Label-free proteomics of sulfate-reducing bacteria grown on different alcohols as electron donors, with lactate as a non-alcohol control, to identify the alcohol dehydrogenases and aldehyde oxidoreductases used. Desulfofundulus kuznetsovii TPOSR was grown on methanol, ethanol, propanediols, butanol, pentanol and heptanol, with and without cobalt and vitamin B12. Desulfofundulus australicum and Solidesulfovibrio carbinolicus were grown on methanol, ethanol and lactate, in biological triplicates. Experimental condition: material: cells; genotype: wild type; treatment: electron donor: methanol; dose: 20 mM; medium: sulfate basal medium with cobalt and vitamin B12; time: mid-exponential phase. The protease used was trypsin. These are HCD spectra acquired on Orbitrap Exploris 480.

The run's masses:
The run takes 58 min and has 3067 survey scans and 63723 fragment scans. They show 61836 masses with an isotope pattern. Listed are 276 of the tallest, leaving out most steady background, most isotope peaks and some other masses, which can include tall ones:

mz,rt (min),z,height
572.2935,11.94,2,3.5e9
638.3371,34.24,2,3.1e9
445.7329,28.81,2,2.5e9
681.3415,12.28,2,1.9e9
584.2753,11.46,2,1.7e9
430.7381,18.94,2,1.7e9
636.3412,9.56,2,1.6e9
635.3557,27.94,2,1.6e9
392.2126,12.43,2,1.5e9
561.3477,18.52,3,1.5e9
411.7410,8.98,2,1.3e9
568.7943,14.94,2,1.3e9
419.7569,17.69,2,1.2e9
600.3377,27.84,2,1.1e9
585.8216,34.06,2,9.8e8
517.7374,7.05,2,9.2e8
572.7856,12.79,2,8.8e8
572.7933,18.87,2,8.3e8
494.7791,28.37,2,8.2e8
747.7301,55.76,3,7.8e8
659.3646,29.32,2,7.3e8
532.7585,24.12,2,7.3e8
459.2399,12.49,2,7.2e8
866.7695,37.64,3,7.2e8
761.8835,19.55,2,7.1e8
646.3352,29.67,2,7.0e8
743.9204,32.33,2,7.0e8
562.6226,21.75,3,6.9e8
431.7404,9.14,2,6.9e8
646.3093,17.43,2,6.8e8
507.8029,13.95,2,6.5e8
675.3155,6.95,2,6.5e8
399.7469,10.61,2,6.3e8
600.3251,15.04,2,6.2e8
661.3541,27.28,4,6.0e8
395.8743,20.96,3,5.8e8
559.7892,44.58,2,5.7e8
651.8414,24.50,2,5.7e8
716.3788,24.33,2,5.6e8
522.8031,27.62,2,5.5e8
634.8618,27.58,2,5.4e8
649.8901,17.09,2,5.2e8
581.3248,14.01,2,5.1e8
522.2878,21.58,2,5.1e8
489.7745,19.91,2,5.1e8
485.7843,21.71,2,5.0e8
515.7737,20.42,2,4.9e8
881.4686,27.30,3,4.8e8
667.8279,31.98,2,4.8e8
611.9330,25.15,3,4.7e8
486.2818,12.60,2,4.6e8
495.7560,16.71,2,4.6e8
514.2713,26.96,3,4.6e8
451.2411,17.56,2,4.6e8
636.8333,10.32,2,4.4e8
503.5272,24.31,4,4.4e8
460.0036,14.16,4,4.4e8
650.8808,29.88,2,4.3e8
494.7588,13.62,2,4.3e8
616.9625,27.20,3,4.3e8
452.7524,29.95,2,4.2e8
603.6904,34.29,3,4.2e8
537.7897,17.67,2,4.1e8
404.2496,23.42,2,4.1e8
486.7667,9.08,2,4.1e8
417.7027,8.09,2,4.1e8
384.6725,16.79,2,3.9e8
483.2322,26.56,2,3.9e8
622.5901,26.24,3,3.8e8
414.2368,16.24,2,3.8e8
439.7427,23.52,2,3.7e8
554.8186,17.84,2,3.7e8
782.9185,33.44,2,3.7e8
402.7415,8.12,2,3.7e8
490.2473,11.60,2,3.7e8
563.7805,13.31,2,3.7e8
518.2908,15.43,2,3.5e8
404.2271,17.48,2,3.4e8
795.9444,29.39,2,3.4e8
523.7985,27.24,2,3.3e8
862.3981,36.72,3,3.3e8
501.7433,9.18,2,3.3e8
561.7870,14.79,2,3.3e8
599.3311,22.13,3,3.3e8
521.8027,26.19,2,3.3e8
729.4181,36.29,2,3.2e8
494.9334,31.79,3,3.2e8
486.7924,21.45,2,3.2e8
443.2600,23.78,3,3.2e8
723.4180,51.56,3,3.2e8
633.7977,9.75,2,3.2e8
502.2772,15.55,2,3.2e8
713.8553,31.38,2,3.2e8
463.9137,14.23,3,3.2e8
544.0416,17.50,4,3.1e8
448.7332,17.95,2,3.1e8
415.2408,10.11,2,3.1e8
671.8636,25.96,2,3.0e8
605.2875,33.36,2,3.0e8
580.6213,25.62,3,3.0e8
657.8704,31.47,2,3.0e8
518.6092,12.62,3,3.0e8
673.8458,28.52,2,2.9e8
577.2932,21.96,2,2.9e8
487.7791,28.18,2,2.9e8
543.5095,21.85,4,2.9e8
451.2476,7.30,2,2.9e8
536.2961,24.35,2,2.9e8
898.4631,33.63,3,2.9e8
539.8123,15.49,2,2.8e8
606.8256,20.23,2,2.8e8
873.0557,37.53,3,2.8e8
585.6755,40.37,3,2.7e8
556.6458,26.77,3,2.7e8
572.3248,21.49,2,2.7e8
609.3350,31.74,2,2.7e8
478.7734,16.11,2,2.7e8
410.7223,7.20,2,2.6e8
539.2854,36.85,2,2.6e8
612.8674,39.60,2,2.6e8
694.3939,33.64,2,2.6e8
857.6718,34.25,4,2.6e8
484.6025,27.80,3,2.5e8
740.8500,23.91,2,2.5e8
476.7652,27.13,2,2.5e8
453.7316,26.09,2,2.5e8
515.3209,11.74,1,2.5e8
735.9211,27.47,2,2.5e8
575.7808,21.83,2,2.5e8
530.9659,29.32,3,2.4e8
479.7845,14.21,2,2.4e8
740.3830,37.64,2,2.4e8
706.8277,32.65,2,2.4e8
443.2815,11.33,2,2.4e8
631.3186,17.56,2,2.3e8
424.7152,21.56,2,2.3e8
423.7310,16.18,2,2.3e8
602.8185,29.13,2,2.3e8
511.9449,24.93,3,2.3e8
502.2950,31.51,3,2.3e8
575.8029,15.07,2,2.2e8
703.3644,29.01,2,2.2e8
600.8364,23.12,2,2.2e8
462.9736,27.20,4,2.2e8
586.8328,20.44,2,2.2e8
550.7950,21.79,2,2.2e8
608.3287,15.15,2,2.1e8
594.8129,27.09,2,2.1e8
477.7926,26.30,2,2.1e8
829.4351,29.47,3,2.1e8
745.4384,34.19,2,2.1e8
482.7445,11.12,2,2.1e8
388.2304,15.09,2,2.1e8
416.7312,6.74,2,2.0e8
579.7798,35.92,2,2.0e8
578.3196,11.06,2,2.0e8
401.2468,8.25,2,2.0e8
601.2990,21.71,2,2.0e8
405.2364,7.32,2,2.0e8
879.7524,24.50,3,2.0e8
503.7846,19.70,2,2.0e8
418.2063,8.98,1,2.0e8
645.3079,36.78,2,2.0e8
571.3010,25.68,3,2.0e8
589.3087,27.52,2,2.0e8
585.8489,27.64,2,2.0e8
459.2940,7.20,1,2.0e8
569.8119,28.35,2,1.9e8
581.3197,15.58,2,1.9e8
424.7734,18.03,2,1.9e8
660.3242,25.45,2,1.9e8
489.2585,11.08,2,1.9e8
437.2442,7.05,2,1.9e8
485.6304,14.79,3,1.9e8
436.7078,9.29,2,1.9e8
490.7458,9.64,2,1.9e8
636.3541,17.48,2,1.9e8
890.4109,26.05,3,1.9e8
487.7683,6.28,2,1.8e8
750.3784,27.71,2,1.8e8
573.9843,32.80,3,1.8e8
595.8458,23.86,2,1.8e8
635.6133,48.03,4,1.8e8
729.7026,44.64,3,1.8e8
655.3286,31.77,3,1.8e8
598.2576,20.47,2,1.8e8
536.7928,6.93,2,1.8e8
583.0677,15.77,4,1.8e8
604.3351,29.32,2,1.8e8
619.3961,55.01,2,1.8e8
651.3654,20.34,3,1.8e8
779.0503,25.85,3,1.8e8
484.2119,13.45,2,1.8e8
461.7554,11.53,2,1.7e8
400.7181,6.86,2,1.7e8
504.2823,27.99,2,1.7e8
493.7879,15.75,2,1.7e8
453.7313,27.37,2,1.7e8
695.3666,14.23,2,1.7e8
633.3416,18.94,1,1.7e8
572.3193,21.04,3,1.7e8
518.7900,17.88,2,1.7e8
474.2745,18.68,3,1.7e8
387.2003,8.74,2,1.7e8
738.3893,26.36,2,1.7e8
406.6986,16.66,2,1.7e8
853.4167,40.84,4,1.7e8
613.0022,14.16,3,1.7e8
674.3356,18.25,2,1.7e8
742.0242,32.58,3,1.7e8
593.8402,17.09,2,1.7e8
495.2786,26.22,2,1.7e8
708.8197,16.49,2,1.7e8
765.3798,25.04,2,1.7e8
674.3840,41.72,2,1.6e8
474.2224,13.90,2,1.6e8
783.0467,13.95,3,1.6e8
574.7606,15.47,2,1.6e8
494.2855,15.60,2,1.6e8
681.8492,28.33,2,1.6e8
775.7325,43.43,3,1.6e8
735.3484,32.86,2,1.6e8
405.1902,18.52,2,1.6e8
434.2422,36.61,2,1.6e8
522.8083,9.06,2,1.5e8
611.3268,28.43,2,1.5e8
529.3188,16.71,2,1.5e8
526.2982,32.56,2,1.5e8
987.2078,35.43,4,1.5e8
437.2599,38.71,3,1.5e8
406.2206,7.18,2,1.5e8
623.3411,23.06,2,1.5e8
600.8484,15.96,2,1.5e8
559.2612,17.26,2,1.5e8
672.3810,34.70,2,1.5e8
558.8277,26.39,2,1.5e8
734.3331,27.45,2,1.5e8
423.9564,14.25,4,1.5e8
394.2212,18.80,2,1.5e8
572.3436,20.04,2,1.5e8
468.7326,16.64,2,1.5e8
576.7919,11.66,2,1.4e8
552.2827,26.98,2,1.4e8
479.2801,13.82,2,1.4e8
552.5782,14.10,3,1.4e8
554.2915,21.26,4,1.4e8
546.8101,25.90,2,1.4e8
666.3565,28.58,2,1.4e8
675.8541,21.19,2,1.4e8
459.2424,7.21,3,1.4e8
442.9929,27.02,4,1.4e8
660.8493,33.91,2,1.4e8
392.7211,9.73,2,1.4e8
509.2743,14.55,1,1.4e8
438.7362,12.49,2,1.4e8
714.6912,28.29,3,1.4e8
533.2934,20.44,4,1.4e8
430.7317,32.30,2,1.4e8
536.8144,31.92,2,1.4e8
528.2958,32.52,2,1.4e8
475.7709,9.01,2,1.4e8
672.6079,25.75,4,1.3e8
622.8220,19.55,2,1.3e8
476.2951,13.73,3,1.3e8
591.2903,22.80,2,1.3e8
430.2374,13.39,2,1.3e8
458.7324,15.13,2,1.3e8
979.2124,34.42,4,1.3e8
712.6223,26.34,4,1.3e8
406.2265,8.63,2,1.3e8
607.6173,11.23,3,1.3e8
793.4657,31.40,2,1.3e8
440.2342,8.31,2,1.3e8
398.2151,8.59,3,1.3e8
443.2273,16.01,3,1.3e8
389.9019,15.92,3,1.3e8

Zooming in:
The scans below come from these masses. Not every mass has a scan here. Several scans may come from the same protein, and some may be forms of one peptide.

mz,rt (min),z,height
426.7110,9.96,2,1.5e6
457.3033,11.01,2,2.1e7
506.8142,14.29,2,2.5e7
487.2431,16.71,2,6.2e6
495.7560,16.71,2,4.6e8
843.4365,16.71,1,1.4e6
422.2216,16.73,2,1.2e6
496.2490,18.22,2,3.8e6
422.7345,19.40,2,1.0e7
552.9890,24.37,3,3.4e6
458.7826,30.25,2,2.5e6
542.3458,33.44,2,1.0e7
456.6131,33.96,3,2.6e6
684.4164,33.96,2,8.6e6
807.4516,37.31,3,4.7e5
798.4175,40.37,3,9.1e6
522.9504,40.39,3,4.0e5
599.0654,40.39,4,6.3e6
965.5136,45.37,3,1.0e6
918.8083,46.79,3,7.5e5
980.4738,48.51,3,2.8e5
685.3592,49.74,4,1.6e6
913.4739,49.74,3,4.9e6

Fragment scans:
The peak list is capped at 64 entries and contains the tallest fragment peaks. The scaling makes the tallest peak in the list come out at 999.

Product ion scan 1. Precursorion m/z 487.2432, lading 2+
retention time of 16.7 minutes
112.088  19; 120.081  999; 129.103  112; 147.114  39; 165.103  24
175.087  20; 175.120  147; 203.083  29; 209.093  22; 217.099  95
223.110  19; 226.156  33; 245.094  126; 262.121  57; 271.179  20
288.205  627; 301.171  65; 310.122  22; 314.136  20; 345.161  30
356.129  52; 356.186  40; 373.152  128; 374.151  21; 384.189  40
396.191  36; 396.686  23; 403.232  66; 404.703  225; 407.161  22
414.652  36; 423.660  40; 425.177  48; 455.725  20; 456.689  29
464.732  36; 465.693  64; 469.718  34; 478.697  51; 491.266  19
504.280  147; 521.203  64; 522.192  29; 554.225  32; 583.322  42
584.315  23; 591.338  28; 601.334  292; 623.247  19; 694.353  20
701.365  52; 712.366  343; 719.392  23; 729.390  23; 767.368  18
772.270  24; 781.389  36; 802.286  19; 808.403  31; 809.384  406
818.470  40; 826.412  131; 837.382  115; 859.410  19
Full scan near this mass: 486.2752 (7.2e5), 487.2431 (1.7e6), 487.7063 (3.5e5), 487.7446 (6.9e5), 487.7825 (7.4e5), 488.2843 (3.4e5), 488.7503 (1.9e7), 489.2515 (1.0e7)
Best candidate: FNQ[Ammonia-loss]PTDLR - 0.60 / FN[Ammonia-loss]QPTDLR - 0.15
Protein: Hydrogenase iron-sulfur subunit (C3Y92_00570, A0A4P6HF81, Solidesulfovibrio carbinolicus), if the peptide is right
Fragment assignments, assuming the first: 175.120 is y1+ | 288.205 is y2+ | 403.232 is y3+ | 504.280 is y4+ | 601.334 is y5+ | 301.171 is y5++ | 712.366 is y6+ | 826.412 is y7+ | 262.121 is b2+ | 373.152 is b3+ | 271.179 is y2-NH3+ | 583.322 is y5-H2O+ | 694.353 is y6-H2O+ | 808.403 is y7-H2O+ | 809.384 is y7-NH3+ | 404.703 is y7-H2O++ | 245.094 is b2-NH3+ | 356.129 is b3-NH3+ | 554.225 is b5-NH3+ | 345.161 is a3+ | 209.093 is int. Q[Ammonia-loss]P | 314.136 is int. PTD | 112.088 is imm(R-NH3) | 120.081 is imm(F)

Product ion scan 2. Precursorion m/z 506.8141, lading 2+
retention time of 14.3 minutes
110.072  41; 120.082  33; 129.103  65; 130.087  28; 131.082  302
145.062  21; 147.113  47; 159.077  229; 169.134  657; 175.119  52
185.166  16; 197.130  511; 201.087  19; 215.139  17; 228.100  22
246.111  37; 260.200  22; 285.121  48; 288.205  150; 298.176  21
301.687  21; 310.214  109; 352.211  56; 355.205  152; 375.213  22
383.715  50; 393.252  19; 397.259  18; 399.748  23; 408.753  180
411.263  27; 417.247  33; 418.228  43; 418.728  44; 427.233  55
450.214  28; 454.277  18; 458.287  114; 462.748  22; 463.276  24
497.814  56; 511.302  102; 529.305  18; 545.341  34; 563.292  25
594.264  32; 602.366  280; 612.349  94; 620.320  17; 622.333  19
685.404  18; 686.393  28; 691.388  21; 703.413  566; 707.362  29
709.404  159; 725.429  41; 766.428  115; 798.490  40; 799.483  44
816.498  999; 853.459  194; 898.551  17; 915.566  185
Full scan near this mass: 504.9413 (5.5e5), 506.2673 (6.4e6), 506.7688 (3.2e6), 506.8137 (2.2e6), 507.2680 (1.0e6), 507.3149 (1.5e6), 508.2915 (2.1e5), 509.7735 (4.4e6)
Best candidate: PVLTGKELR - 0.99
Protein: Hydrogenase iron-sulfur subunit (C3Y92_00570, A0A4P6HF81, Solidesulfovibrio carbinolicus)
Fragment assignments: 175.119 is y1+ | 288.205 is y2+ | 417.247 is y3+ | 545.341 is y4+ | 602.366 is y5+ | 301.687 is y5++ | 703.413 is y6+ | 352.211 is y6++ | 816.498 is y7+ | 408.753 is y7++ | 915.566 is y8+ | 458.287 is y8++ | 197.130 is b2+ | 310.214 is b3+ | 411.263 is b4+ | 725.429 is b7+ | 685.404 is y6-H2O+ | 686.393 is y6-NH3+ | 798.490 is y7-H2O+ | 399.748 is y7-H2O++ | 393.252 is b4-H2O+ | 169.134 is a2+ | 497.814 is prec-H2O++ | 131.082 is int. TG-CO | 159.077 is int. TG | 215.139 is int. LT

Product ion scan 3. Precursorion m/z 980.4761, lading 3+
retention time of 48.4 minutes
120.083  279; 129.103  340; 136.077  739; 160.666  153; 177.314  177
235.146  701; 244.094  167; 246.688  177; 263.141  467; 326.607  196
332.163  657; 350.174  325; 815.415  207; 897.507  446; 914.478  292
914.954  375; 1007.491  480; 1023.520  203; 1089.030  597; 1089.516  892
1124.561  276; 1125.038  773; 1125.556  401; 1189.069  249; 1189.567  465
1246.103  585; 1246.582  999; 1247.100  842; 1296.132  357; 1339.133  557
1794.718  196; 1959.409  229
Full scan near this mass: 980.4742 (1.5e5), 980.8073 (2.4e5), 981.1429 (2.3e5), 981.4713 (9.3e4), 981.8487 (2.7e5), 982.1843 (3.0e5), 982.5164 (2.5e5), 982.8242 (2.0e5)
Best candidate: VYSVNEAYWSYWDEPTREIVSAFK - 0.90
Protein: Fructose-1,6-bisphosphatase class 1 (fbp, A0A4P6HQT0, Solidesulfovibrio carbinolicus)
Fragment assignments: 1007.491 is y16++ | 1089.030 is y17++ | 1124.561 is y18++ | 1189.069 is y19++ | 1246.103 is y20++ | 1339.133 is y22++ | 263.141 is b2+ | 350.174 is b3+ | 129.103 is y1-H2O+ | 332.163 is b3-H2O+ | 235.146 is a2+ | 244.094 is int. NE | 120.083 is imm(F) | 136.077 is imm(Y) | 1189.567 is y19++ isotope

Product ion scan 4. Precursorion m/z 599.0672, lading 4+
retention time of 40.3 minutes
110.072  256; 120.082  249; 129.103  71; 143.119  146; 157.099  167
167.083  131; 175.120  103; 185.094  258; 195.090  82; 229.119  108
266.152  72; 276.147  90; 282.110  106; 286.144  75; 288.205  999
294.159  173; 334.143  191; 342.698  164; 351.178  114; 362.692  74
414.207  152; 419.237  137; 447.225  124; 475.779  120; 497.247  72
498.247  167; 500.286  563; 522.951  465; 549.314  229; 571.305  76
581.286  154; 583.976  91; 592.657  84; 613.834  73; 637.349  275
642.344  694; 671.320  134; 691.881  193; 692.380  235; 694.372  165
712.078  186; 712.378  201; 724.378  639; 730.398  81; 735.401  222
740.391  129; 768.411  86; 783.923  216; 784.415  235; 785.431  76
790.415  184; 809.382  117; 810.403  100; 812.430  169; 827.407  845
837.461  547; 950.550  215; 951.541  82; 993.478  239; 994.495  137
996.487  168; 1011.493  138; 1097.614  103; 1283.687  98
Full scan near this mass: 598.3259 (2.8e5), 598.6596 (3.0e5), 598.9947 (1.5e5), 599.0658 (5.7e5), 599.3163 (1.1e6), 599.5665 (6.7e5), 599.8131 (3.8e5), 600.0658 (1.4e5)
Best candidate: GVHGFTLDPSVGEFLLSHPDIR - 0.99
Protein: Fructose-1,6-bisphosphatase class 1 (fbp, A0A4P6HQT0, Solidesulfovibrio carbinolicus)
Fragment assignments: 175.120 is y1+ | 288.205 is y2+ | 500.286 is y4+ | 637.349 is y5+ | 724.378 is y6+ | 362.692 is y6++ | 837.461 is y7+ | 419.237 is y7++ | 950.550 is y8+ | 475.779 is y8++ | 1097.614 is y9+ | 549.314 is y9++ | 613.834 is y10++ | 1283.687 is y11+ | 642.344 is y11++ | 691.881 is y12++ | 735.401 is y13++ | 783.923 is y14++ | 522.951 is y14+++ | 157.099 is b2+ | 294.159 is b3+ | 351.178 is b4+ | 498.247 is b5+ | 712.378 is b7+ | 827.407 is b8+ | 414.207 is b8++ | 1011.493 is b10+ | 740.391 is b21+++ | 276.147 is b3-H2O+ | 581.286 is b6-H2O+ | 694.372 is b7-H2O+ | 809.382 is b8-H2O+ | 993.478 is b10-H2O+ | 497.247 is b10-H2O++ | 129.103 is a2+ | 167.083 is int. PS-H2O | 185.094 is int. PS | 195.090 is int. HG | 229.119 is int. LD | 286.144 is int. VGE | 334.143 is int. GEF | 447.225 is int. GEFL | 110.072 is imm(H) | 120.082 is imm(F) | 692.380 is y12++ isotope

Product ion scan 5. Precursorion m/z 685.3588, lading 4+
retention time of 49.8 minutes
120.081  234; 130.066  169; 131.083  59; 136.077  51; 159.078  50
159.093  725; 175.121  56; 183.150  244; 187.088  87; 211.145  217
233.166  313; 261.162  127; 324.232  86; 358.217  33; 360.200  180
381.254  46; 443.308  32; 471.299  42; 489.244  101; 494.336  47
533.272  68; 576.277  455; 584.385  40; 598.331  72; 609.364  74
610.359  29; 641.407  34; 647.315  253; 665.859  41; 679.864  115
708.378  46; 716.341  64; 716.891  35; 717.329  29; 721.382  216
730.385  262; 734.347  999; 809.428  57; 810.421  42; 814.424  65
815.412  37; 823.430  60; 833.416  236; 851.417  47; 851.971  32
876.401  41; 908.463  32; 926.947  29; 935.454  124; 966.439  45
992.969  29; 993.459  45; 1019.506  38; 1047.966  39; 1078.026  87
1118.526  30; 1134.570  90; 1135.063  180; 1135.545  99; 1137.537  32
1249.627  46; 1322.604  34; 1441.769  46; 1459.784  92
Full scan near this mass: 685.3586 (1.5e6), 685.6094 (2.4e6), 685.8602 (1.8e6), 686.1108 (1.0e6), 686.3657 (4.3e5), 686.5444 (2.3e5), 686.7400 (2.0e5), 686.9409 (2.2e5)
Best candidate: FLPILGIDPARFDYTWVSASEGQR - 0.99
Protein: Hydrogenase iron-sulfur subunit (C3Y92_00570, A0A4P6HF81, Solidesulfovibrio carbinolicus)
Fragment assignments: 175.121 is y1+ | 360.200 is y3+ | 489.244 is y4+ | 576.277 is y5+ | 647.315 is y6+ | 734.347 is y7+ | 833.416 is y8+ | 1019.506 is y9+ | 851.417 is y14++ | 935.454 is y16++ | 992.969 is y17++ | 1078.026 is y19++ | 1134.570 is y20++ | 261.162 is b2+ | 358.217 is b3+ | 471.299 is b4+ | 584.385 is b5+ | 641.407 is b6+ | 716.341 is y7-H2O+ | 717.329 is y7-NH3+ | 815.412 is y8-H2O+ | 926.947 is y16-NH3++ | 233.166 is a2+ | 443.308 is a4+ | 131.083 is int. SA-CO | 159.078 is int. SA | 183.150 is int. LP-CO | 211.145 is int. LP | 324.232 is int. LPI | 381.254 is int. PILG | 494.336 is int. PILGI | 609.364 is int. PILGID | 120.081 is imm(F) | 136.077 is imm(Y) | 159.093 is imm(W) | 1135.063 is y20++ isotope

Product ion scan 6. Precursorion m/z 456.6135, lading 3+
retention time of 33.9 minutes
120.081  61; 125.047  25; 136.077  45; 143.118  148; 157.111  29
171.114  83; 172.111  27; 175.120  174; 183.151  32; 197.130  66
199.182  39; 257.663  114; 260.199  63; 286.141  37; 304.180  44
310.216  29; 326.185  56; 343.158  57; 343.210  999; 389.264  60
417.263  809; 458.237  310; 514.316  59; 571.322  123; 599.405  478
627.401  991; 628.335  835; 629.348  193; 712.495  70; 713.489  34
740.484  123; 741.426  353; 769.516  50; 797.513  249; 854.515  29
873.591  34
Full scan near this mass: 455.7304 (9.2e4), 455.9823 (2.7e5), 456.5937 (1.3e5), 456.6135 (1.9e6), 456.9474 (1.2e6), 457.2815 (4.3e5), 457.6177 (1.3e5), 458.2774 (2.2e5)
Best candidate: RFLPILGIDPAR - 0.99
Protein: Hydrogenase iron-sulfur subunit (C3Y92_00570, A0A4P6HF81, Solidesulfovibrio carbinolicus)
Fragment assignments: 175.120 is y1+ | 343.210 is y3+ | 172.111 is y3++ | 458.237 is y4+ | 571.322 is y5+ | 741.426 is y7+ | 854.515 is y8+ | 304.180 is b2+ | 417.263 is b3+ | 514.316 is b4+ | 257.663 is b4++ | 627.401 is b5+ | 740.484 is b6+ | 797.513 is b7+ | 157.111 is y1-H2O+ | 326.185 is y3-NH3+ | 389.264 is a3+ | 599.405 is a5+ | 712.495 is a6+ | 769.516 is a7+ | 143.118 is int. LG-CO | 171.114 is int. LG | 286.141 is int. GID | 120.081 is imm(F)

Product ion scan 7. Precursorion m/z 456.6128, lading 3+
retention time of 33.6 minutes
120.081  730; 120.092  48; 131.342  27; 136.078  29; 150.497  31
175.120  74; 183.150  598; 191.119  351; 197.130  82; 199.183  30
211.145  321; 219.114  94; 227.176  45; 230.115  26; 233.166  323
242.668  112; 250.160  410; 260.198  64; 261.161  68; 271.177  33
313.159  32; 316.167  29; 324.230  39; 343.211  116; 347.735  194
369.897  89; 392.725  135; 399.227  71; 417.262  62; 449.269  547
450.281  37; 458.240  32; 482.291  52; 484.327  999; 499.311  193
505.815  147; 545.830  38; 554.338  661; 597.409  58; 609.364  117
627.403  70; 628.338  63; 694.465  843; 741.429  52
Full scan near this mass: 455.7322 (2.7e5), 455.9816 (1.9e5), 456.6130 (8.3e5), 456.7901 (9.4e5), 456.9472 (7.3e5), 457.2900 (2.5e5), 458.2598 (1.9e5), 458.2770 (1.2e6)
The same neutral mass and time as scan 6, whose b3+, b5+, y3+, y4+ and y7+ recur. So this is probably the same peptide, though this scan can't settle it alone.
Best candidate: unidentified

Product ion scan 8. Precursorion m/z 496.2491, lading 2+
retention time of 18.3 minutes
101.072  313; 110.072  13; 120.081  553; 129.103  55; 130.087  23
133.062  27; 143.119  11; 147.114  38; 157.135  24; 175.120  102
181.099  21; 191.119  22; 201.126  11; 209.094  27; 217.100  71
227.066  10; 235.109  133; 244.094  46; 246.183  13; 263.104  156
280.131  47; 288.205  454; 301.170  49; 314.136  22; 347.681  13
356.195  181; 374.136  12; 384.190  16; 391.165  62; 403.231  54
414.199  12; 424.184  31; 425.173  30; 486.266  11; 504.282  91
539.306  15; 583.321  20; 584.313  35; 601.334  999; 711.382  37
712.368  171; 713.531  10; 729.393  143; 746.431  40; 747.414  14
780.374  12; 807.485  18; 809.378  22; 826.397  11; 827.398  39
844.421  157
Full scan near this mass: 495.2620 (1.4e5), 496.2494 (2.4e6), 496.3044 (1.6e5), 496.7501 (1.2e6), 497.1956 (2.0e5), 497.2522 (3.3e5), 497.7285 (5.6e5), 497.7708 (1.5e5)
Best candidate: FN[Deamidated]QPTDLR - 0.99
Protein: Hydrogenase iron-sulfur subunit (C3Y92_00570, A0A4P6HF81, Solidesulfovibrio carbinolicus)
Fragment assignments: 175.120 is y1+ | 288.205 is y2+ | 403.231 is y3+ | 504.282 is y4+ | 601.334 is y5+ | 301.170 is y5++ | 729.393 is y6+ | 844.421 is y7+ | 263.104 is b2+ | 391.165 is b3+ | 486.266 is y4-H2O+ | 583.321 is y5-H2O+ | 711.382 is y6-H2O+ | 712.368 is y6-NH3+ | 356.195 is y6-H2O++ | 827.398 is y7-NH3+ | 414.199 is y7-NH3++ | 374.136 is b3-NH3+ | 235.109 is a2+ | 244.094 is int. N[Deamidated]Q | 314.136 is int. PTD | 101.072 is imm(Q) | 120.081 is imm(F)

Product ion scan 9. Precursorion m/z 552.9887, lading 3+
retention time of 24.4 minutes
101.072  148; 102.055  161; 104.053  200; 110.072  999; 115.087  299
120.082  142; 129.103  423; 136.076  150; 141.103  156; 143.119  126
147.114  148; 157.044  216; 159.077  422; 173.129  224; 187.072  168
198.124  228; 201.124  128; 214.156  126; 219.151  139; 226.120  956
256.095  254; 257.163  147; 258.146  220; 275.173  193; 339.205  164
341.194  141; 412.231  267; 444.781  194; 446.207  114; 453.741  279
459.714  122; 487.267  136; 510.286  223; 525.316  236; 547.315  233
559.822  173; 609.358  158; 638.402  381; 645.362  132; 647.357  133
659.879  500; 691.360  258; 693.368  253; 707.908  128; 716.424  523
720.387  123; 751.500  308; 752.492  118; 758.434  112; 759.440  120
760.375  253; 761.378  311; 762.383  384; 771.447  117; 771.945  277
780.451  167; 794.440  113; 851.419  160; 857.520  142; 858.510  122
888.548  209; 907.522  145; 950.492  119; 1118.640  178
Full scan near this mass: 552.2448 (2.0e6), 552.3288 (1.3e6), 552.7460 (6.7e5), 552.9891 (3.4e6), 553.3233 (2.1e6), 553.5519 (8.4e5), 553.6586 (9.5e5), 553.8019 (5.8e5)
Best candidate: PQITVTEHLLLHQK - 0.99
Protein: Fructose-1,6-bisphosphatase class 1 (fbp, A0A4P6HQT0, Solidesulfovibrio carbinolicus)
Fragment assignments: 147.114 is y1+ | 275.173 is y2+ | 412.231 is y3+ | 525.316 is y4+ | 638.402 is y5+ | 888.548 is y7+ | 444.781 is y7++ | 1118.640 is y9+ | 559.822 is y9++ | 609.358 is y10++ | 659.879 is y11++ | 716.424 is y12++ | 780.451 is y13++ | 226.120 is b2+ | 339.205 is b3+ | 453.741 is b8++ | 510.286 is b9++ | 129.103 is y1-H2O+ | 257.163 is y2-H2O+ | 258.146 is y2-NH3+ | 707.908 is y12-NH3++ | 771.447 is y13-H2O++ | 771.945 is y13-NH3++ | 198.124 is a2+ | 547.315 is prec-NH3+++ | 173.129 is int. TV-CO | 201.124 is int. TV | 101.072 is imm(Q) | 102.055 is imm(E) | 110.072 is imm(H)

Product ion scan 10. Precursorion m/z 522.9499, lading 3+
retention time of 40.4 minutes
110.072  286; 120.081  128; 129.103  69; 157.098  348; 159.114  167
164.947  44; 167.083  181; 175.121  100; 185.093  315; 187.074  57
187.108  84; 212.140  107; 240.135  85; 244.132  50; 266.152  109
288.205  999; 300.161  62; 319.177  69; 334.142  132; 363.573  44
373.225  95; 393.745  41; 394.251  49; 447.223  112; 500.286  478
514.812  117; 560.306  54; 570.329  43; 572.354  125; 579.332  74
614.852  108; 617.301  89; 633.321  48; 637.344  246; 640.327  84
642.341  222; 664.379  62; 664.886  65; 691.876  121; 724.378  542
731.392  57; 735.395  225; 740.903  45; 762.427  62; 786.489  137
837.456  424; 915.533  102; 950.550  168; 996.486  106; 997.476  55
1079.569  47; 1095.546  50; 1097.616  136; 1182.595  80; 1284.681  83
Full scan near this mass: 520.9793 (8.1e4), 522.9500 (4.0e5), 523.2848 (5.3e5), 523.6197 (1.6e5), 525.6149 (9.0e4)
Compared with scan 4, this peptide measures about 826.41 Da lighter. The two peak together, so the shorter may have broken off the longer in the ion source. Recurring here: scan 4's y5+, y6+, y7+, y8+, y9+, y11++, y12++ and y13++.
Best candidate: PSVGEFLLSHPDIR - 0.99
Protein: Fructose-1,6-bisphosphatase class 1 (fbp, A0A4P6HQT0, Solidesulfovibrio carbinolicus)
Fragment assignments: 175.121 is y1+ | 288.205 is y2+ | 500.286 is y4+ | 637.344 is y5+ | 319.177 is y5++ | 724.378 is y6+ | 837.456 is y7+ | 950.550 is y8+ | 1097.616 is y9+ | 642.341 is y11++ | 691.876 is y12++ | 735.395 is y13++ | 185.093 is b2+ | 617.301 is b6+ | 640.327 is b12++ | 167.083 is b2-H2O+ | 266.152 is b3-H2O+ | 157.098 is a2+ | 159.114 is int. SV-CO | 187.074 is int. GE | 187.108 is int. SV | 244.132 is int. SVG | 334.142 is int. GEF | 447.223 is int. GEFL | 110.072 is imm(H) | 120.081 is imm(F)

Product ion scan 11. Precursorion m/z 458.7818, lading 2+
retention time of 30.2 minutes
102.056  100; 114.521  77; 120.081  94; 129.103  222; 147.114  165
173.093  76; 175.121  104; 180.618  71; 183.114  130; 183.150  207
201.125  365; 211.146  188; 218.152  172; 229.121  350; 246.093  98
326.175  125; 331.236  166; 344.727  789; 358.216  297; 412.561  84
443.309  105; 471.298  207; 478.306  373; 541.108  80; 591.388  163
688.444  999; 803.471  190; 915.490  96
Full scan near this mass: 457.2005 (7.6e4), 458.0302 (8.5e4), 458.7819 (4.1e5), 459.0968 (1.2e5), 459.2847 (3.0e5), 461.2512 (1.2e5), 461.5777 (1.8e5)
Best candidate: IDPLFIAK - 0.99
Protein: Hydrogenase iron-sulfur subunit (C3Y92_00570, A0A4P6HF81, Solidesulfovibrio carbinolicus)
Fragment assignments: 147.114 is y1+ | 218.152 is y2+ | 331.236 is y3+ | 478.306 is y4+ | 591.388 is y5+ | 688.444 is y6+ | 344.727 is y6++ | 803.471 is y7+ | 229.121 is b2+ | 326.175 is b3+ | 129.103 is y1-H2O+ | 201.125 is a2+ | 183.150 is int. PL-CO | 211.146 is int. PL | 358.216 is int. PLF | 471.298 is int. PLFI | 120.081 is imm(F)

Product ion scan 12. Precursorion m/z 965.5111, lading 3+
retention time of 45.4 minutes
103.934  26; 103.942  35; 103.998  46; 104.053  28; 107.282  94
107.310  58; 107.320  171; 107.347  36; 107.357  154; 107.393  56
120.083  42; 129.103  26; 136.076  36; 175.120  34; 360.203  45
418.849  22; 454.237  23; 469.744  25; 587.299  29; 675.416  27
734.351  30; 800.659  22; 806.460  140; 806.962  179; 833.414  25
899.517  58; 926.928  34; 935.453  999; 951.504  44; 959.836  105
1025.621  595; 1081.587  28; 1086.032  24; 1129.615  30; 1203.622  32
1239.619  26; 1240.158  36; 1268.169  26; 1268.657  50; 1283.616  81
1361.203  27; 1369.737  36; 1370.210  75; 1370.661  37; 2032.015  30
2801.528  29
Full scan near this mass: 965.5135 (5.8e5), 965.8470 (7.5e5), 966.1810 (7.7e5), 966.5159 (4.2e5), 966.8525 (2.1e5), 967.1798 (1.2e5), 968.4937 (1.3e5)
Relative to scan 5, this peptide measures about 156.11 Da heavier. The peaks in common include scan 5's y1+, y3+, y7+, y8+ and y16++.
Best candidate: RFLPILGIDPARFDYTWVSASEGQR - 0.90
Protein: Hydrogenase iron-sulfur subunit (C3Y92_00570, A0A4P6HF81, Solidesulfovibrio carbinolicus)
Fragment assignments: 175.120 is y1+ | 360.203 is y3+ | 734.351 is y7+ | 833.414 is y8+ | 1283.616 is y11+ | 935.453 is y16++ | 1239.619 is y22++ | 1369.737 is y24++ | 1025.621 is b9+ | 675.416 is b12++ | 806.460 is b14++ | 1203.622 is b21++ | 1268.169 is b22++ | 926.928 is y16-NH3++ | 1361.203 is y24-NH3++ | 959.836 is prec-NH3+++ | 587.299 is int. PARFD | 120.083 is imm(F) | 136.076 is imm(Y) | 806.962 is b14++ isotope

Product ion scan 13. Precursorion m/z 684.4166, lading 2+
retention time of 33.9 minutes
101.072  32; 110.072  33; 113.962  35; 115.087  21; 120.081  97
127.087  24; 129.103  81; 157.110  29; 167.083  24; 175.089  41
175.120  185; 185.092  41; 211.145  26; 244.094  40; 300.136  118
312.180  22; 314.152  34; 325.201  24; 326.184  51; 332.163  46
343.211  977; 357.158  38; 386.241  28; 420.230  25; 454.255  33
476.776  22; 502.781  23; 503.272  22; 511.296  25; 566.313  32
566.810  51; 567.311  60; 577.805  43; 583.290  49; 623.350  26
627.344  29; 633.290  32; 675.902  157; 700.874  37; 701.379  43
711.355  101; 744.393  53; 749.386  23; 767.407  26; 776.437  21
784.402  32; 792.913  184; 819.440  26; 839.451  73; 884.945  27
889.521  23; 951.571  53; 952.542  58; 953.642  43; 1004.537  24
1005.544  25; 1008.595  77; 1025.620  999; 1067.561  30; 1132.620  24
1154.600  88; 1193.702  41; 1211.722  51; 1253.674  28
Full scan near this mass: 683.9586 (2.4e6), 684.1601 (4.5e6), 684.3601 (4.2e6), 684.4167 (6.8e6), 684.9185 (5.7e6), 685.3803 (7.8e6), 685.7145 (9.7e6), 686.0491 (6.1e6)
Best candidate: RFLPILGIDPAR - 0.90
Protein: Hydrogenase iron-sulfur subunit (C3Y92_00570, A0A4P6HF81, Solidesulfovibrio carbinolicus)
Fragment assignments: 175.120 is y1+ | 343.211 is y3+ | 951.571 is y9+ | 1211.722 is y11+ | 1025.620 is b9+ | 1193.702 is b11+ | 157.110 is y1-H2O+ | 325.201 is y3-H2O+ | 326.184 is y3-NH3+ | 1008.595 is b9-NH3+ | 675.902 is prec-NH3++ | 211.145 is int. LP | 120.081 is imm(F)

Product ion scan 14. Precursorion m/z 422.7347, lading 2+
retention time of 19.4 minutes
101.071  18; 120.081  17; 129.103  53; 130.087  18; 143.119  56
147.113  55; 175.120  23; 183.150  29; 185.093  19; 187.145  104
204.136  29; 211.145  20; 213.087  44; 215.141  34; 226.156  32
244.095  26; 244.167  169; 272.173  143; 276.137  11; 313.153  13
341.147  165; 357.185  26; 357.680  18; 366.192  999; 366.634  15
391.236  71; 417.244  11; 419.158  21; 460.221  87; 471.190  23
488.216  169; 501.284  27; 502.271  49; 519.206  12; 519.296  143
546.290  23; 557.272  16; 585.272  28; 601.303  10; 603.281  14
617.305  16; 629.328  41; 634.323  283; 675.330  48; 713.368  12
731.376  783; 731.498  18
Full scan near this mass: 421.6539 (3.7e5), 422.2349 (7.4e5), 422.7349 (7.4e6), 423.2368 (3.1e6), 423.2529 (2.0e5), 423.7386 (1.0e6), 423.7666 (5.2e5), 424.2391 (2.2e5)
Best candidate: IPDQFPK - 0.99
Protein: Fructose-1,6-bisphosphatase class 1 (fbp, A0A4P6HQT0, Solidesulfovibrio carbinolicus)
Fragment assignments: 147.113 is y1+ | 244.167 is y2+ | 391.236 is y3+ | 519.296 is y4+ | 634.323 is y5+ | 731.376 is y6+ | 366.192 is y6++ | 211.145 is b2+ | 601.303 is b5+ | 129.103 is y1-H2O+ | 130.087 is y1-NH3+ | 226.156 is y2-H2O+ | 501.284 is y4-H2O+ | 502.271 is y4-NH3+ | 713.368 is y6-H2O+ | 357.185 is y6-H2O++ | 357.680 is y6-NH3++ | 183.150 is a2+ | 185.093 is int. PD-CO | 213.087 is int. PD | 244.095 is int. DQ | 276.137 is int. QF | 341.147 is int. PDQ | 488.216 is int. PDQF | 585.272 is int. PDQFP | 101.071 is imm(Q) | 120.081 is imm(F)

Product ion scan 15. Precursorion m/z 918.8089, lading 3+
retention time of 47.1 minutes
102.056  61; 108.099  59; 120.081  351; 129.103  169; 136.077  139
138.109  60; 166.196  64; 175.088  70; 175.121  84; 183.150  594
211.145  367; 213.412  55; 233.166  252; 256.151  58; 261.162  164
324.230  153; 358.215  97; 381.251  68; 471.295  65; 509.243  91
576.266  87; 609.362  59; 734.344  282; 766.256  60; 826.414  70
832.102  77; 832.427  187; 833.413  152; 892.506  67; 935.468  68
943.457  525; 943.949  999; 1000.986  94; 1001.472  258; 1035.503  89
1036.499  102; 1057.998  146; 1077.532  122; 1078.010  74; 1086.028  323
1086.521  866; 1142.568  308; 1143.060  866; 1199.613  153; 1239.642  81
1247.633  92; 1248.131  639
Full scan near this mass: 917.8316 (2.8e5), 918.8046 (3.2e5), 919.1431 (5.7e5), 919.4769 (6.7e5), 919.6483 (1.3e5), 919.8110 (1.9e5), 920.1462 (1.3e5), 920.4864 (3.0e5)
Best candidate: FLPILGIDPARFDYTW[Oxidation]VSASEGQR - 0.40
Protein: Hydrogenase iron-sulfur subunit (C3Y92_00570, A0A4P6HF81, Solidesulfovibrio carbinolicus), if the peptide is right
Fragment assignments: 175.121 is y1+ | 576.266 is y5+ | 734.344 is y7+ | 833.413 is y8+ | 1035.503 is y9+ | 943.457 is y16++ | 1000.986 is y17++ | 1086.028 is y19++ | 1142.568 is y20++ | 1247.633 is y22++ | 261.162 is b2+ | 358.215 is b3+ | 471.295 is b4+ | 509.243 is y9-H2O++ | 233.166 is a2+ | 324.230 is int. LPI | 381.251 is int. PILG | 609.362 is int. PILGID | 102.056 is imm(E) | 120.081 is imm(F) | 136.077 is imm(Y) | 1036.499 is y9+ isotope

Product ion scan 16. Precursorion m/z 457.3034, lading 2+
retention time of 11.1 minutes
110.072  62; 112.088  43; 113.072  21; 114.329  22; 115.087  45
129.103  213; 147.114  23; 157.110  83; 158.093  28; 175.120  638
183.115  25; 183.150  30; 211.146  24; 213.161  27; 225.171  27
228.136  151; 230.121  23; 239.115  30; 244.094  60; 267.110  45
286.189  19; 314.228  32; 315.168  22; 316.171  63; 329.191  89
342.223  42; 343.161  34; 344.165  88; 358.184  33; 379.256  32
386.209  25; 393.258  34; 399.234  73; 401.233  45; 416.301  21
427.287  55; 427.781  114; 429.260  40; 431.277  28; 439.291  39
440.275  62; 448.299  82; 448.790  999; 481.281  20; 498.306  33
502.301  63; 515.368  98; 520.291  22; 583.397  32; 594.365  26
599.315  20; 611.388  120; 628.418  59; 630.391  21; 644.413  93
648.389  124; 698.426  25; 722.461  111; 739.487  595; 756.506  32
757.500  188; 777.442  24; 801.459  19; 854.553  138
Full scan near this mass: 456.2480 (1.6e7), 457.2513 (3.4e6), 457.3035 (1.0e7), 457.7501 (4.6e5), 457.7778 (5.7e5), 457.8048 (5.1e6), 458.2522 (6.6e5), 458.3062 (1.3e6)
Best candidate: RLEVLKR - 0.99
Protein: Hydrogenase iron-sulfur subunit (C3Y92_00570, A0A4P6HF81, Solidesulfovibrio carbinolicus)
Fragment assignments: 175.120 is y1+ | 416.301 is y3+ | 515.368 is y4+ | 644.413 is y5+ | 757.500 is y6+ | 379.256 is y6++ | 399.234 is b3+ | 498.306 is b4+ | 611.388 is b5+ | 739.487 is b6+ | 157.110 is y1-H2O+ | 158.093 is y1-NH3+ | 286.189 is y2-NH3+ | 481.281 is b4-NH3+ | 594.365 is b5-NH3+ | 722.461 is b6-NH3+ | 583.397 is a5+ | 448.299 is prec-H2O++ | 448.790 is prec-NH3++ | 213.161 is int. VL | 112.088 is imm(R-NH3)

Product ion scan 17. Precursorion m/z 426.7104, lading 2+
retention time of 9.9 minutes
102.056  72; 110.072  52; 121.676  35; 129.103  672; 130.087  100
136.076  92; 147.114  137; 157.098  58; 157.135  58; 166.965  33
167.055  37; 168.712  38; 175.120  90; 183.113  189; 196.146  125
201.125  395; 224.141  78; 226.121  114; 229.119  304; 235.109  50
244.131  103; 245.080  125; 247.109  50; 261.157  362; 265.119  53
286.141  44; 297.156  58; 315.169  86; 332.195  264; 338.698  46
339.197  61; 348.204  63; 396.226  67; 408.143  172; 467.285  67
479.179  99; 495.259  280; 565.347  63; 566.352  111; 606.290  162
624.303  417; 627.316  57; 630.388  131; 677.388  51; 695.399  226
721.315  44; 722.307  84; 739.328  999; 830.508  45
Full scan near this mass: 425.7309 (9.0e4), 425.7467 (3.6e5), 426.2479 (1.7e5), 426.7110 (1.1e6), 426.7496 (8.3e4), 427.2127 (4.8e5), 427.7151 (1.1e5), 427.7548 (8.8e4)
Best candidate: LDEYANK - 0.99
Protein: Fructose-1,6-bisphosphatase class 1 (fbp, A0A4P6HQT0, Solidesulfovibrio carbinolicus)
Fragment assignments: 147.114 is y1+ | 261.157 is y2+ | 332.195 is y3+ | 495.259 is y4+ | 624.303 is y5+ | 739.328 is y6+ | 229.119 is b2+ | 129.103 is y1-H2O+ | 130.087 is y1-NH3+ | 244.131 is y2-NH3+ | 315.169 is y3-NH3+ | 606.290 is y5-H2O+ | 721.315 is y6-H2O+ | 722.307 is y6-NH3+ | 201.125 is a2+ | 235.109 is int. YA | 245.080 is int. DE | 408.143 is int. DEY | 479.179 is int. DEYA | 102.056 is imm(E) | 136.076 is imm(Y)

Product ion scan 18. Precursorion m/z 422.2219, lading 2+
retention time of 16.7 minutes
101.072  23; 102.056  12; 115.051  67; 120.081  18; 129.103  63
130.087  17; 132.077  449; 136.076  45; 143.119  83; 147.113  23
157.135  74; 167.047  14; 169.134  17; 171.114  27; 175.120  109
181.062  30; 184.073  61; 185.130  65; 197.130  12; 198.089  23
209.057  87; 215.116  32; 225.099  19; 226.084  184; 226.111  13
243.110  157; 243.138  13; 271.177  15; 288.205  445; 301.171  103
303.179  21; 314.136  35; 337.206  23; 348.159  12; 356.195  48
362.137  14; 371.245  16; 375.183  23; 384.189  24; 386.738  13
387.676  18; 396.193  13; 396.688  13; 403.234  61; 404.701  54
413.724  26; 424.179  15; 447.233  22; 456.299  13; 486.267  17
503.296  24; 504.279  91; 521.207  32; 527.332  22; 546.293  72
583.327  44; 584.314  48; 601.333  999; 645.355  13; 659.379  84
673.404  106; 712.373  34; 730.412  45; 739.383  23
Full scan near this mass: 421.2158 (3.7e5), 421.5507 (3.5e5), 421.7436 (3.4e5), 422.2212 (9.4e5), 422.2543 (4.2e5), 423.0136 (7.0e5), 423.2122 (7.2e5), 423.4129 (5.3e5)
Compared with scan 8, this peptide measures about 148.05 Da lighter. The peaks in common include that scan's y1+, y2+, y3+, y4+, y5+ and y5++. Shifted by that mass: that scan's b3+ to 243.110 (b2+ here).
Best candidate: NQPTDLR - 0.99
Protein: Hydrogenase iron-sulfur subunit (C3Y92_00570, A0A4P6HF81, Solidesulfovibrio carbinolicus)
Fragment assignments: 175.120 is y1+ | 288.205 is y2+ | 403.234 is y3+ | 504.279 is y4+ | 601.333 is y5+ | 301.171 is y5++ | 243.110 is b2+ | 271.177 is y2-NH3+ | 486.267 is y4-H2O+ | 583.327 is y5-H2O+ | 712.373 is y6-NH3+ | 356.195 is y6-H2O++ | 225.099 is b2-H2O+ | 226.084 is b2-NH3+ | 215.116 is a2+ | 314.136 is int. PTD | 101.072 is imm(Q)

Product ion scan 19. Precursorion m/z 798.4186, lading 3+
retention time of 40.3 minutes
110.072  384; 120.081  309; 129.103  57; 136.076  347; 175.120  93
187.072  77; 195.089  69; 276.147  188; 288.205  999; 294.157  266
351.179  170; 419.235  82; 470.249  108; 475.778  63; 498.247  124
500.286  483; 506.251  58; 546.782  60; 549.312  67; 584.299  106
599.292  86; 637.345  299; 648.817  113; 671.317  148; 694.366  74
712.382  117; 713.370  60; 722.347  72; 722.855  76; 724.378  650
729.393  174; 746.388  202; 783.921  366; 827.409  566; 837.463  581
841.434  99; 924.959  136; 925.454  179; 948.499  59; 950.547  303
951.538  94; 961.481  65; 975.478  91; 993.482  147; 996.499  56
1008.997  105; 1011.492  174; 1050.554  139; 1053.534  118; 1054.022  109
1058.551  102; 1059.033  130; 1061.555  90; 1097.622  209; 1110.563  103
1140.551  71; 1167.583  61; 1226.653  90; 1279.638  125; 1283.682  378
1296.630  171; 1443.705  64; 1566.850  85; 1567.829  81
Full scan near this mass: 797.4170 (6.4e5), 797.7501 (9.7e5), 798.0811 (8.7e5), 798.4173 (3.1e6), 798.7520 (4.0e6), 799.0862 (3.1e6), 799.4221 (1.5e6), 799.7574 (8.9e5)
Same neutral mass as scan 4, at another charge and at about the same time. The peaks in common include that scan's y7+, y7++, y8+, y8++, y9+, y9++, y11+ and y14++.
Best candidate: GVHGFTLDPSVGEFLLSHPDIR - 0.99
Protein: Fructose-1,6-bisphosphatase class 1 (fbp, A0A4P6HQT0, Solidesulfovibrio carbinolicus)
Fragment assignments: 175.120 is y1+ | 288.205 is y2+ | 500.286 is y4+ | 637.345 is y5+ | 724.378 is y6+ | 837.463 is y7+ | 419.235 is y7++ | 950.547 is y8+ | 475.778 is y8++ | 1097.622 is y9+ | 549.312 is y9++ | 1226.653 is y10+ | 1283.682 is y11+ | 1566.850 is y14+ | 783.921 is y14++ | 841.434 is y15++ | 948.499 is y17++ | 1050.554 is y19++ | 746.388 is y20+++ | 294.157 is b3+ | 351.179 is b4+ | 498.247 is b5+ | 599.292 is b6+ | 712.382 is b7+ | 827.409 is b8+ | 1011.492 is b10+ | 506.251 is b10++ | 1110.563 is b11+ | 1167.583 is b12+ | 584.299 is b12++ | 1296.630 is b13+ | 648.817 is b13++ | 1443.705 is b14+ | 722.347 is b14++ | 1053.534 is b20++ | 276.147 is b3-H2O+ | 694.366 is b7-H2O+ | 993.482 is b10-H2O+ | 546.782 is b11-H2O++ | 129.103 is a2+ | 187.072 is int. GE | 195.089 is int. HG | 110.072 is imm(H) | 120.081 is imm(F) | 722.855 is b14++ isotope

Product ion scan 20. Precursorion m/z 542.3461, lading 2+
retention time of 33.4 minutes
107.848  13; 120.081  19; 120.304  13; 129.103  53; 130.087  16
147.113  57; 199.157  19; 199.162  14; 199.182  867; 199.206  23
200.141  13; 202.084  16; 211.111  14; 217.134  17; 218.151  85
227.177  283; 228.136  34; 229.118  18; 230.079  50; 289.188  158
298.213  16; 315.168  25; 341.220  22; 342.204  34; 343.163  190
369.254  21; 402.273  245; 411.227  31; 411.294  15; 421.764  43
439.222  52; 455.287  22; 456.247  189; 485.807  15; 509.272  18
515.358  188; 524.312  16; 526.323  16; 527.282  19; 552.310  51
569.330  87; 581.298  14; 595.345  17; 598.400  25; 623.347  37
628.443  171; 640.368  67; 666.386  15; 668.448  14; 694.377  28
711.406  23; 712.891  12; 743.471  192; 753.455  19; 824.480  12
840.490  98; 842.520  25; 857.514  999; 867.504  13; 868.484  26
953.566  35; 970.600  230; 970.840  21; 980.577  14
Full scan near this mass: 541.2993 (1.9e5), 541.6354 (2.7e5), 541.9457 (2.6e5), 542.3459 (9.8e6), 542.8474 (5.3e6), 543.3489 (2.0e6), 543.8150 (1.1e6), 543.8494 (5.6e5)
Best candidate: LLNDLILAAK - 0.99
Protein: Fructose-1,6-bisphosphatase class 1 (fbp, A0A4P6HQT0, Solidesulfovibrio carbinolicus)
Fragment assignments: 147.113 is y1+ | 218.151 is y2+ | 289.188 is y3+ | 402.273 is y4+ | 515.358 is y5+ | 628.443 is y6+ | 743.471 is y7+ | 857.514 is y8+ | 970.600 is y9+ | 485.807 is y9++ | 227.177 is b2+ | 341.220 is b3+ | 456.247 is b4+ | 569.330 is b5+ | 129.103 is y1-H2O+ | 130.087 is y1-NH3+ | 200.141 is y2-H2O+ | 840.490 is y8-NH3+ | 953.566 is y9-NH3+ | 439.222 is b4-NH3+ | 552.310 is b5-NH3+ | 199.182 is a2+ | 202.084 is int. ND-CO | 228.136 is int. LN | 229.118 is int. DL | 230.079 is int. ND | 298.213 is int. ILA | 342.204 is int. DLI | 343.163 is int. LND | 369.254 is int. ILAA | 455.287 is int. DLIL

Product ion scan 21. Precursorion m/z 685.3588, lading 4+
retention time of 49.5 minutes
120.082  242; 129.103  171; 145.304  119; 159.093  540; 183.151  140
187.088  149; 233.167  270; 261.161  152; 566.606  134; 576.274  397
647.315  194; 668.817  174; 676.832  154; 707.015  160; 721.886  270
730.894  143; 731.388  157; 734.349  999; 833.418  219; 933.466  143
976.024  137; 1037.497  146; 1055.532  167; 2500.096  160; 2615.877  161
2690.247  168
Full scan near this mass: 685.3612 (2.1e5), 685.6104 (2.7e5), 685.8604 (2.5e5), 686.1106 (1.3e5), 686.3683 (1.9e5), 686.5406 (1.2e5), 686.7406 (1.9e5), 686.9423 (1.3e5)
The same precursor as scan 5 and at about the same time. Shared peaks include that scan's b2+, y5+, y6+, y7+ and y8+.
Best candidate: FLPILGIDPARFDYTWVSASEGQR - 0.60
Protein: Hydrogenase iron-sulfur subunit (C3Y92_00570, A0A4P6HF81, Solidesulfovibrio carbinolicus), if the peptide is right
Fragment assignments: 576.274 is y5+ | 647.315 is y6+ | 734.349 is y7+ | 833.418 is y8+ | 261.161 is b2+ | 233.167 is a2+ | 120.082 is imm(F) | 159.093 is imm(W)

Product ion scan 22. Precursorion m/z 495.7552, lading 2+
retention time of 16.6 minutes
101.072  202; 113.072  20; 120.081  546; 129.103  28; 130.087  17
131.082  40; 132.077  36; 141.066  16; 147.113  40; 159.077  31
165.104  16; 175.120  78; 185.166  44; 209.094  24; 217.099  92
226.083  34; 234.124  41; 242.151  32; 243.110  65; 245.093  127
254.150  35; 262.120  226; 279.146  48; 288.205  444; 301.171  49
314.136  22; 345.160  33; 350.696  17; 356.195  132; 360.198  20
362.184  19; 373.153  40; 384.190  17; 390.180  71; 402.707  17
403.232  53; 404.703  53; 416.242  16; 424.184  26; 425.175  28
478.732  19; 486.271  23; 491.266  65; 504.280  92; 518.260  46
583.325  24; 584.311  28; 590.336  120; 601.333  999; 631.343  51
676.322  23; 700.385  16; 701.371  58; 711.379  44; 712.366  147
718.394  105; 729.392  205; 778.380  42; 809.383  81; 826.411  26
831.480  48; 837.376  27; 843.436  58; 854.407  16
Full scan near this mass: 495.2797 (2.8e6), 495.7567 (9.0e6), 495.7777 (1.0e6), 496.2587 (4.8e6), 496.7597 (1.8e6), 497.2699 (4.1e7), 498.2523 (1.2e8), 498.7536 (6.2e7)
Relative to scan 8, the neutral mass is about 0.99 Da lighter. Shared peaks include scan 8's y1+, y2+, y3+, y4+, y5+, y5++ and y6+. Shifted by that mass: scan 8's b2+ to 262.120, b3+ to 390.180, y7+ to 843.436.
Best candidate: FNQPTDLR - 0.99
Protein: Hydrogenase iron-sulfur subunit (C3Y92_00570, A0A4P6HF81, Solidesulfovibrio carbinolicus)
Fragment assignments: 175.120 is y1+ | 288.205 is y2+ | 403.232 is y3+ | 504.280 is y4+ | 601.333 is y5+ | 301.171 is y5++ | 729.392 is y6+ | 843.436 is y7+ | 262.120 is b2+ | 390.180 is b3+ | 486.271 is y4-H2O+ | 583.325 is y5-H2O+ | 584.311 is y5-NH3+ | 711.379 is y6-H2O+ | 712.366 is y6-NH3+ | 356.195 is y6-H2O++ | 826.411 is y7-NH3+ | 245.093 is b2-NH3+ | 373.153 is b3-NH3+ | 234.124 is a2+ | 362.184 is a3+ | 243.110 is int. NQ | 314.136 is int. PTD | 101.072 is imm(Q) | 120.081 is imm(F)

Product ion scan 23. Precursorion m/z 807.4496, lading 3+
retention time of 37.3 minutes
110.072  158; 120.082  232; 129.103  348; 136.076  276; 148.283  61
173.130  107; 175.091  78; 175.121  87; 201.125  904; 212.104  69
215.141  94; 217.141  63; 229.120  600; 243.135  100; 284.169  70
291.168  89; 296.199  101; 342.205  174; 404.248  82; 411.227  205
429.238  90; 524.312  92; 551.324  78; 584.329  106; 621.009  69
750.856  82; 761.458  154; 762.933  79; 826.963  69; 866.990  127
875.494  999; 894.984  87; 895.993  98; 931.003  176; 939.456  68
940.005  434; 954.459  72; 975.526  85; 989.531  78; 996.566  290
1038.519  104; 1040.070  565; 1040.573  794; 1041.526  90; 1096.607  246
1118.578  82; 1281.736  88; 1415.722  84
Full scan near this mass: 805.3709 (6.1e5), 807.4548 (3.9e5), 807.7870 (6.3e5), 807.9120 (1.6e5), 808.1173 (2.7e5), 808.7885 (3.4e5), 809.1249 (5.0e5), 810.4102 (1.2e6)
Best candidate: DILSIEPEELHQRVPLFIGSK - 0.99
Protein: Fructose-1,6-bisphosphatase class 1 (fbp, A0A4P6HQT0, Solidesulfovibrio carbinolicus)
Fragment assignments: 291.168 is y3+ | 404.248 is y4+ | 551.324 is y5+ | 761.458 is y7+ | 1281.736 is y11+ | 826.963 is y14++ | 875.494 is y15++ | 940.005 is y16++ | 996.566 is y17++ | 1040.070 is y18++ | 1096.607 is y19++ | 229.120 is b2+ | 342.205 is b3+ | 429.238 is b4+ | 129.103 is y1-H2O+ | 866.990 is y15-NH3++ | 931.003 is y16-H2O++ | 411.227 is b4-H2O+ | 524.312 is b5-H2O+ | 201.125 is a2+ | 215.141 is int. IE-CO | 243.135 is int. IE | 110.072 is imm(H) | 120.082 is imm(F) | 1040.573 is y18++ isotope

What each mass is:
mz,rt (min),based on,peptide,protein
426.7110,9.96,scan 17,LDEYANK,fbp
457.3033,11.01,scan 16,RLEVLKR,Hydrogenase iron-sulfur subunit (A0A4P6HF81)
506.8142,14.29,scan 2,PVLTGKELR,Hydrogenase iron-sulfur subunit (A0A4P6HF81)
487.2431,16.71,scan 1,FNQ[Ammonia-loss]PTDLR (uncertain),"Hydrogenase iron-sulfur subunit (A0A4P6HF81), if the peptide is right"
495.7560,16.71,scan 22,FNQPTDLR,Hydrogenase iron-sulfur subunit (A0A4P6HF81)
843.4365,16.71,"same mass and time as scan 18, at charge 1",NQPTDLR,Hydrogenase iron-sulfur subunit (A0A4P6HF81)
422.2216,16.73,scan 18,NQPTDLR,Hydrogenase iron-sulfur subunit (A0A4P6HF81)
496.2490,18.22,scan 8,FN[Deamidated]QPTDLR,Hydrogenase iron-sulfur subunit (A0A4P6HF81)
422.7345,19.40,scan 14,IPDQFPK,fbp
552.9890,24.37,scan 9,PQITVTEHLLLHQK,fbp
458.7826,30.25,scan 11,IDPLFIAK,Hydrogenase iron-sulfur subunit (A0A4P6HF81)
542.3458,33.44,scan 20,LLNDLILAAK,fbp
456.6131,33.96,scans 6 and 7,RFLPILGIDPAR,Hydrogenase iron-sulfur subunit (A0A4P6HF81)
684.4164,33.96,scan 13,RFLPILGIDPAR,Hydrogenase iron-sulfur subunit (A0A4P6HF81)
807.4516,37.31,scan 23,DILSIEPEELHQRVPLFIGSK,fbp
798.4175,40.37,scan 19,GVHGFTLDPSVGEFLLSHPDIR,fbp
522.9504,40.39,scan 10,PSVGEFLLSHPDIR,fbp
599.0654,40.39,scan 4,GVHGFTLDPSVGEFLLSHPDIR,fbp
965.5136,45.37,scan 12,RFLPILGIDPARFDYTWVSASEGQR,Hydrogenase iron-sulfur subunit (A0A4P6HF81)
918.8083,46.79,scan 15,FLPILGIDPARFDYTW[Oxidation]VSASEGQR (only a guess),"Hydrogenase iron-sulfur subunit (A0A4P6HF81), if the peptide is right"
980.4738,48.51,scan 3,VYSVNEAYWSYWDEPTREIVSAFK,fbp
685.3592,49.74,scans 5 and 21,FLPILGIDPARFDYTWVSASEGQR,Hydrogenase iron-sulfur subunit (A0A4P6HF81)
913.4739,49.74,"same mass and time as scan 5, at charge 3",FLPILGIDPARFDYTWVSASEGQR,Hydrogenase iron-sulfur subunit (A0A4P6HF81)

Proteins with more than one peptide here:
- Scans 2, 5, 6, 8, 11, 12, 13, 16, 18 and 22: 8 peptides of Hydrogenase iron-sulfur subunit (C3Y92_00570, A0A4P6HF81, Solidesulfovibrio carbinolicus). These scans cover residues 2-10, 32-39, 49-56 and 87-117 of its 161 residues. Scans 1, 15 and 21 may belong here too.
- Scans 3, 4, 9, 10, 14, 17, 19, 20 and 23: 8 peptides of Fructose-1,6-bisphosphatase class 1 (fbp, A0A4P6HQT0, Solidesulfovibrio carbinolicus). These scans cover residues 2-15, 27-36, 67-73, 99-105, 176-197, 204-227 and 301-321 of its 337 residues.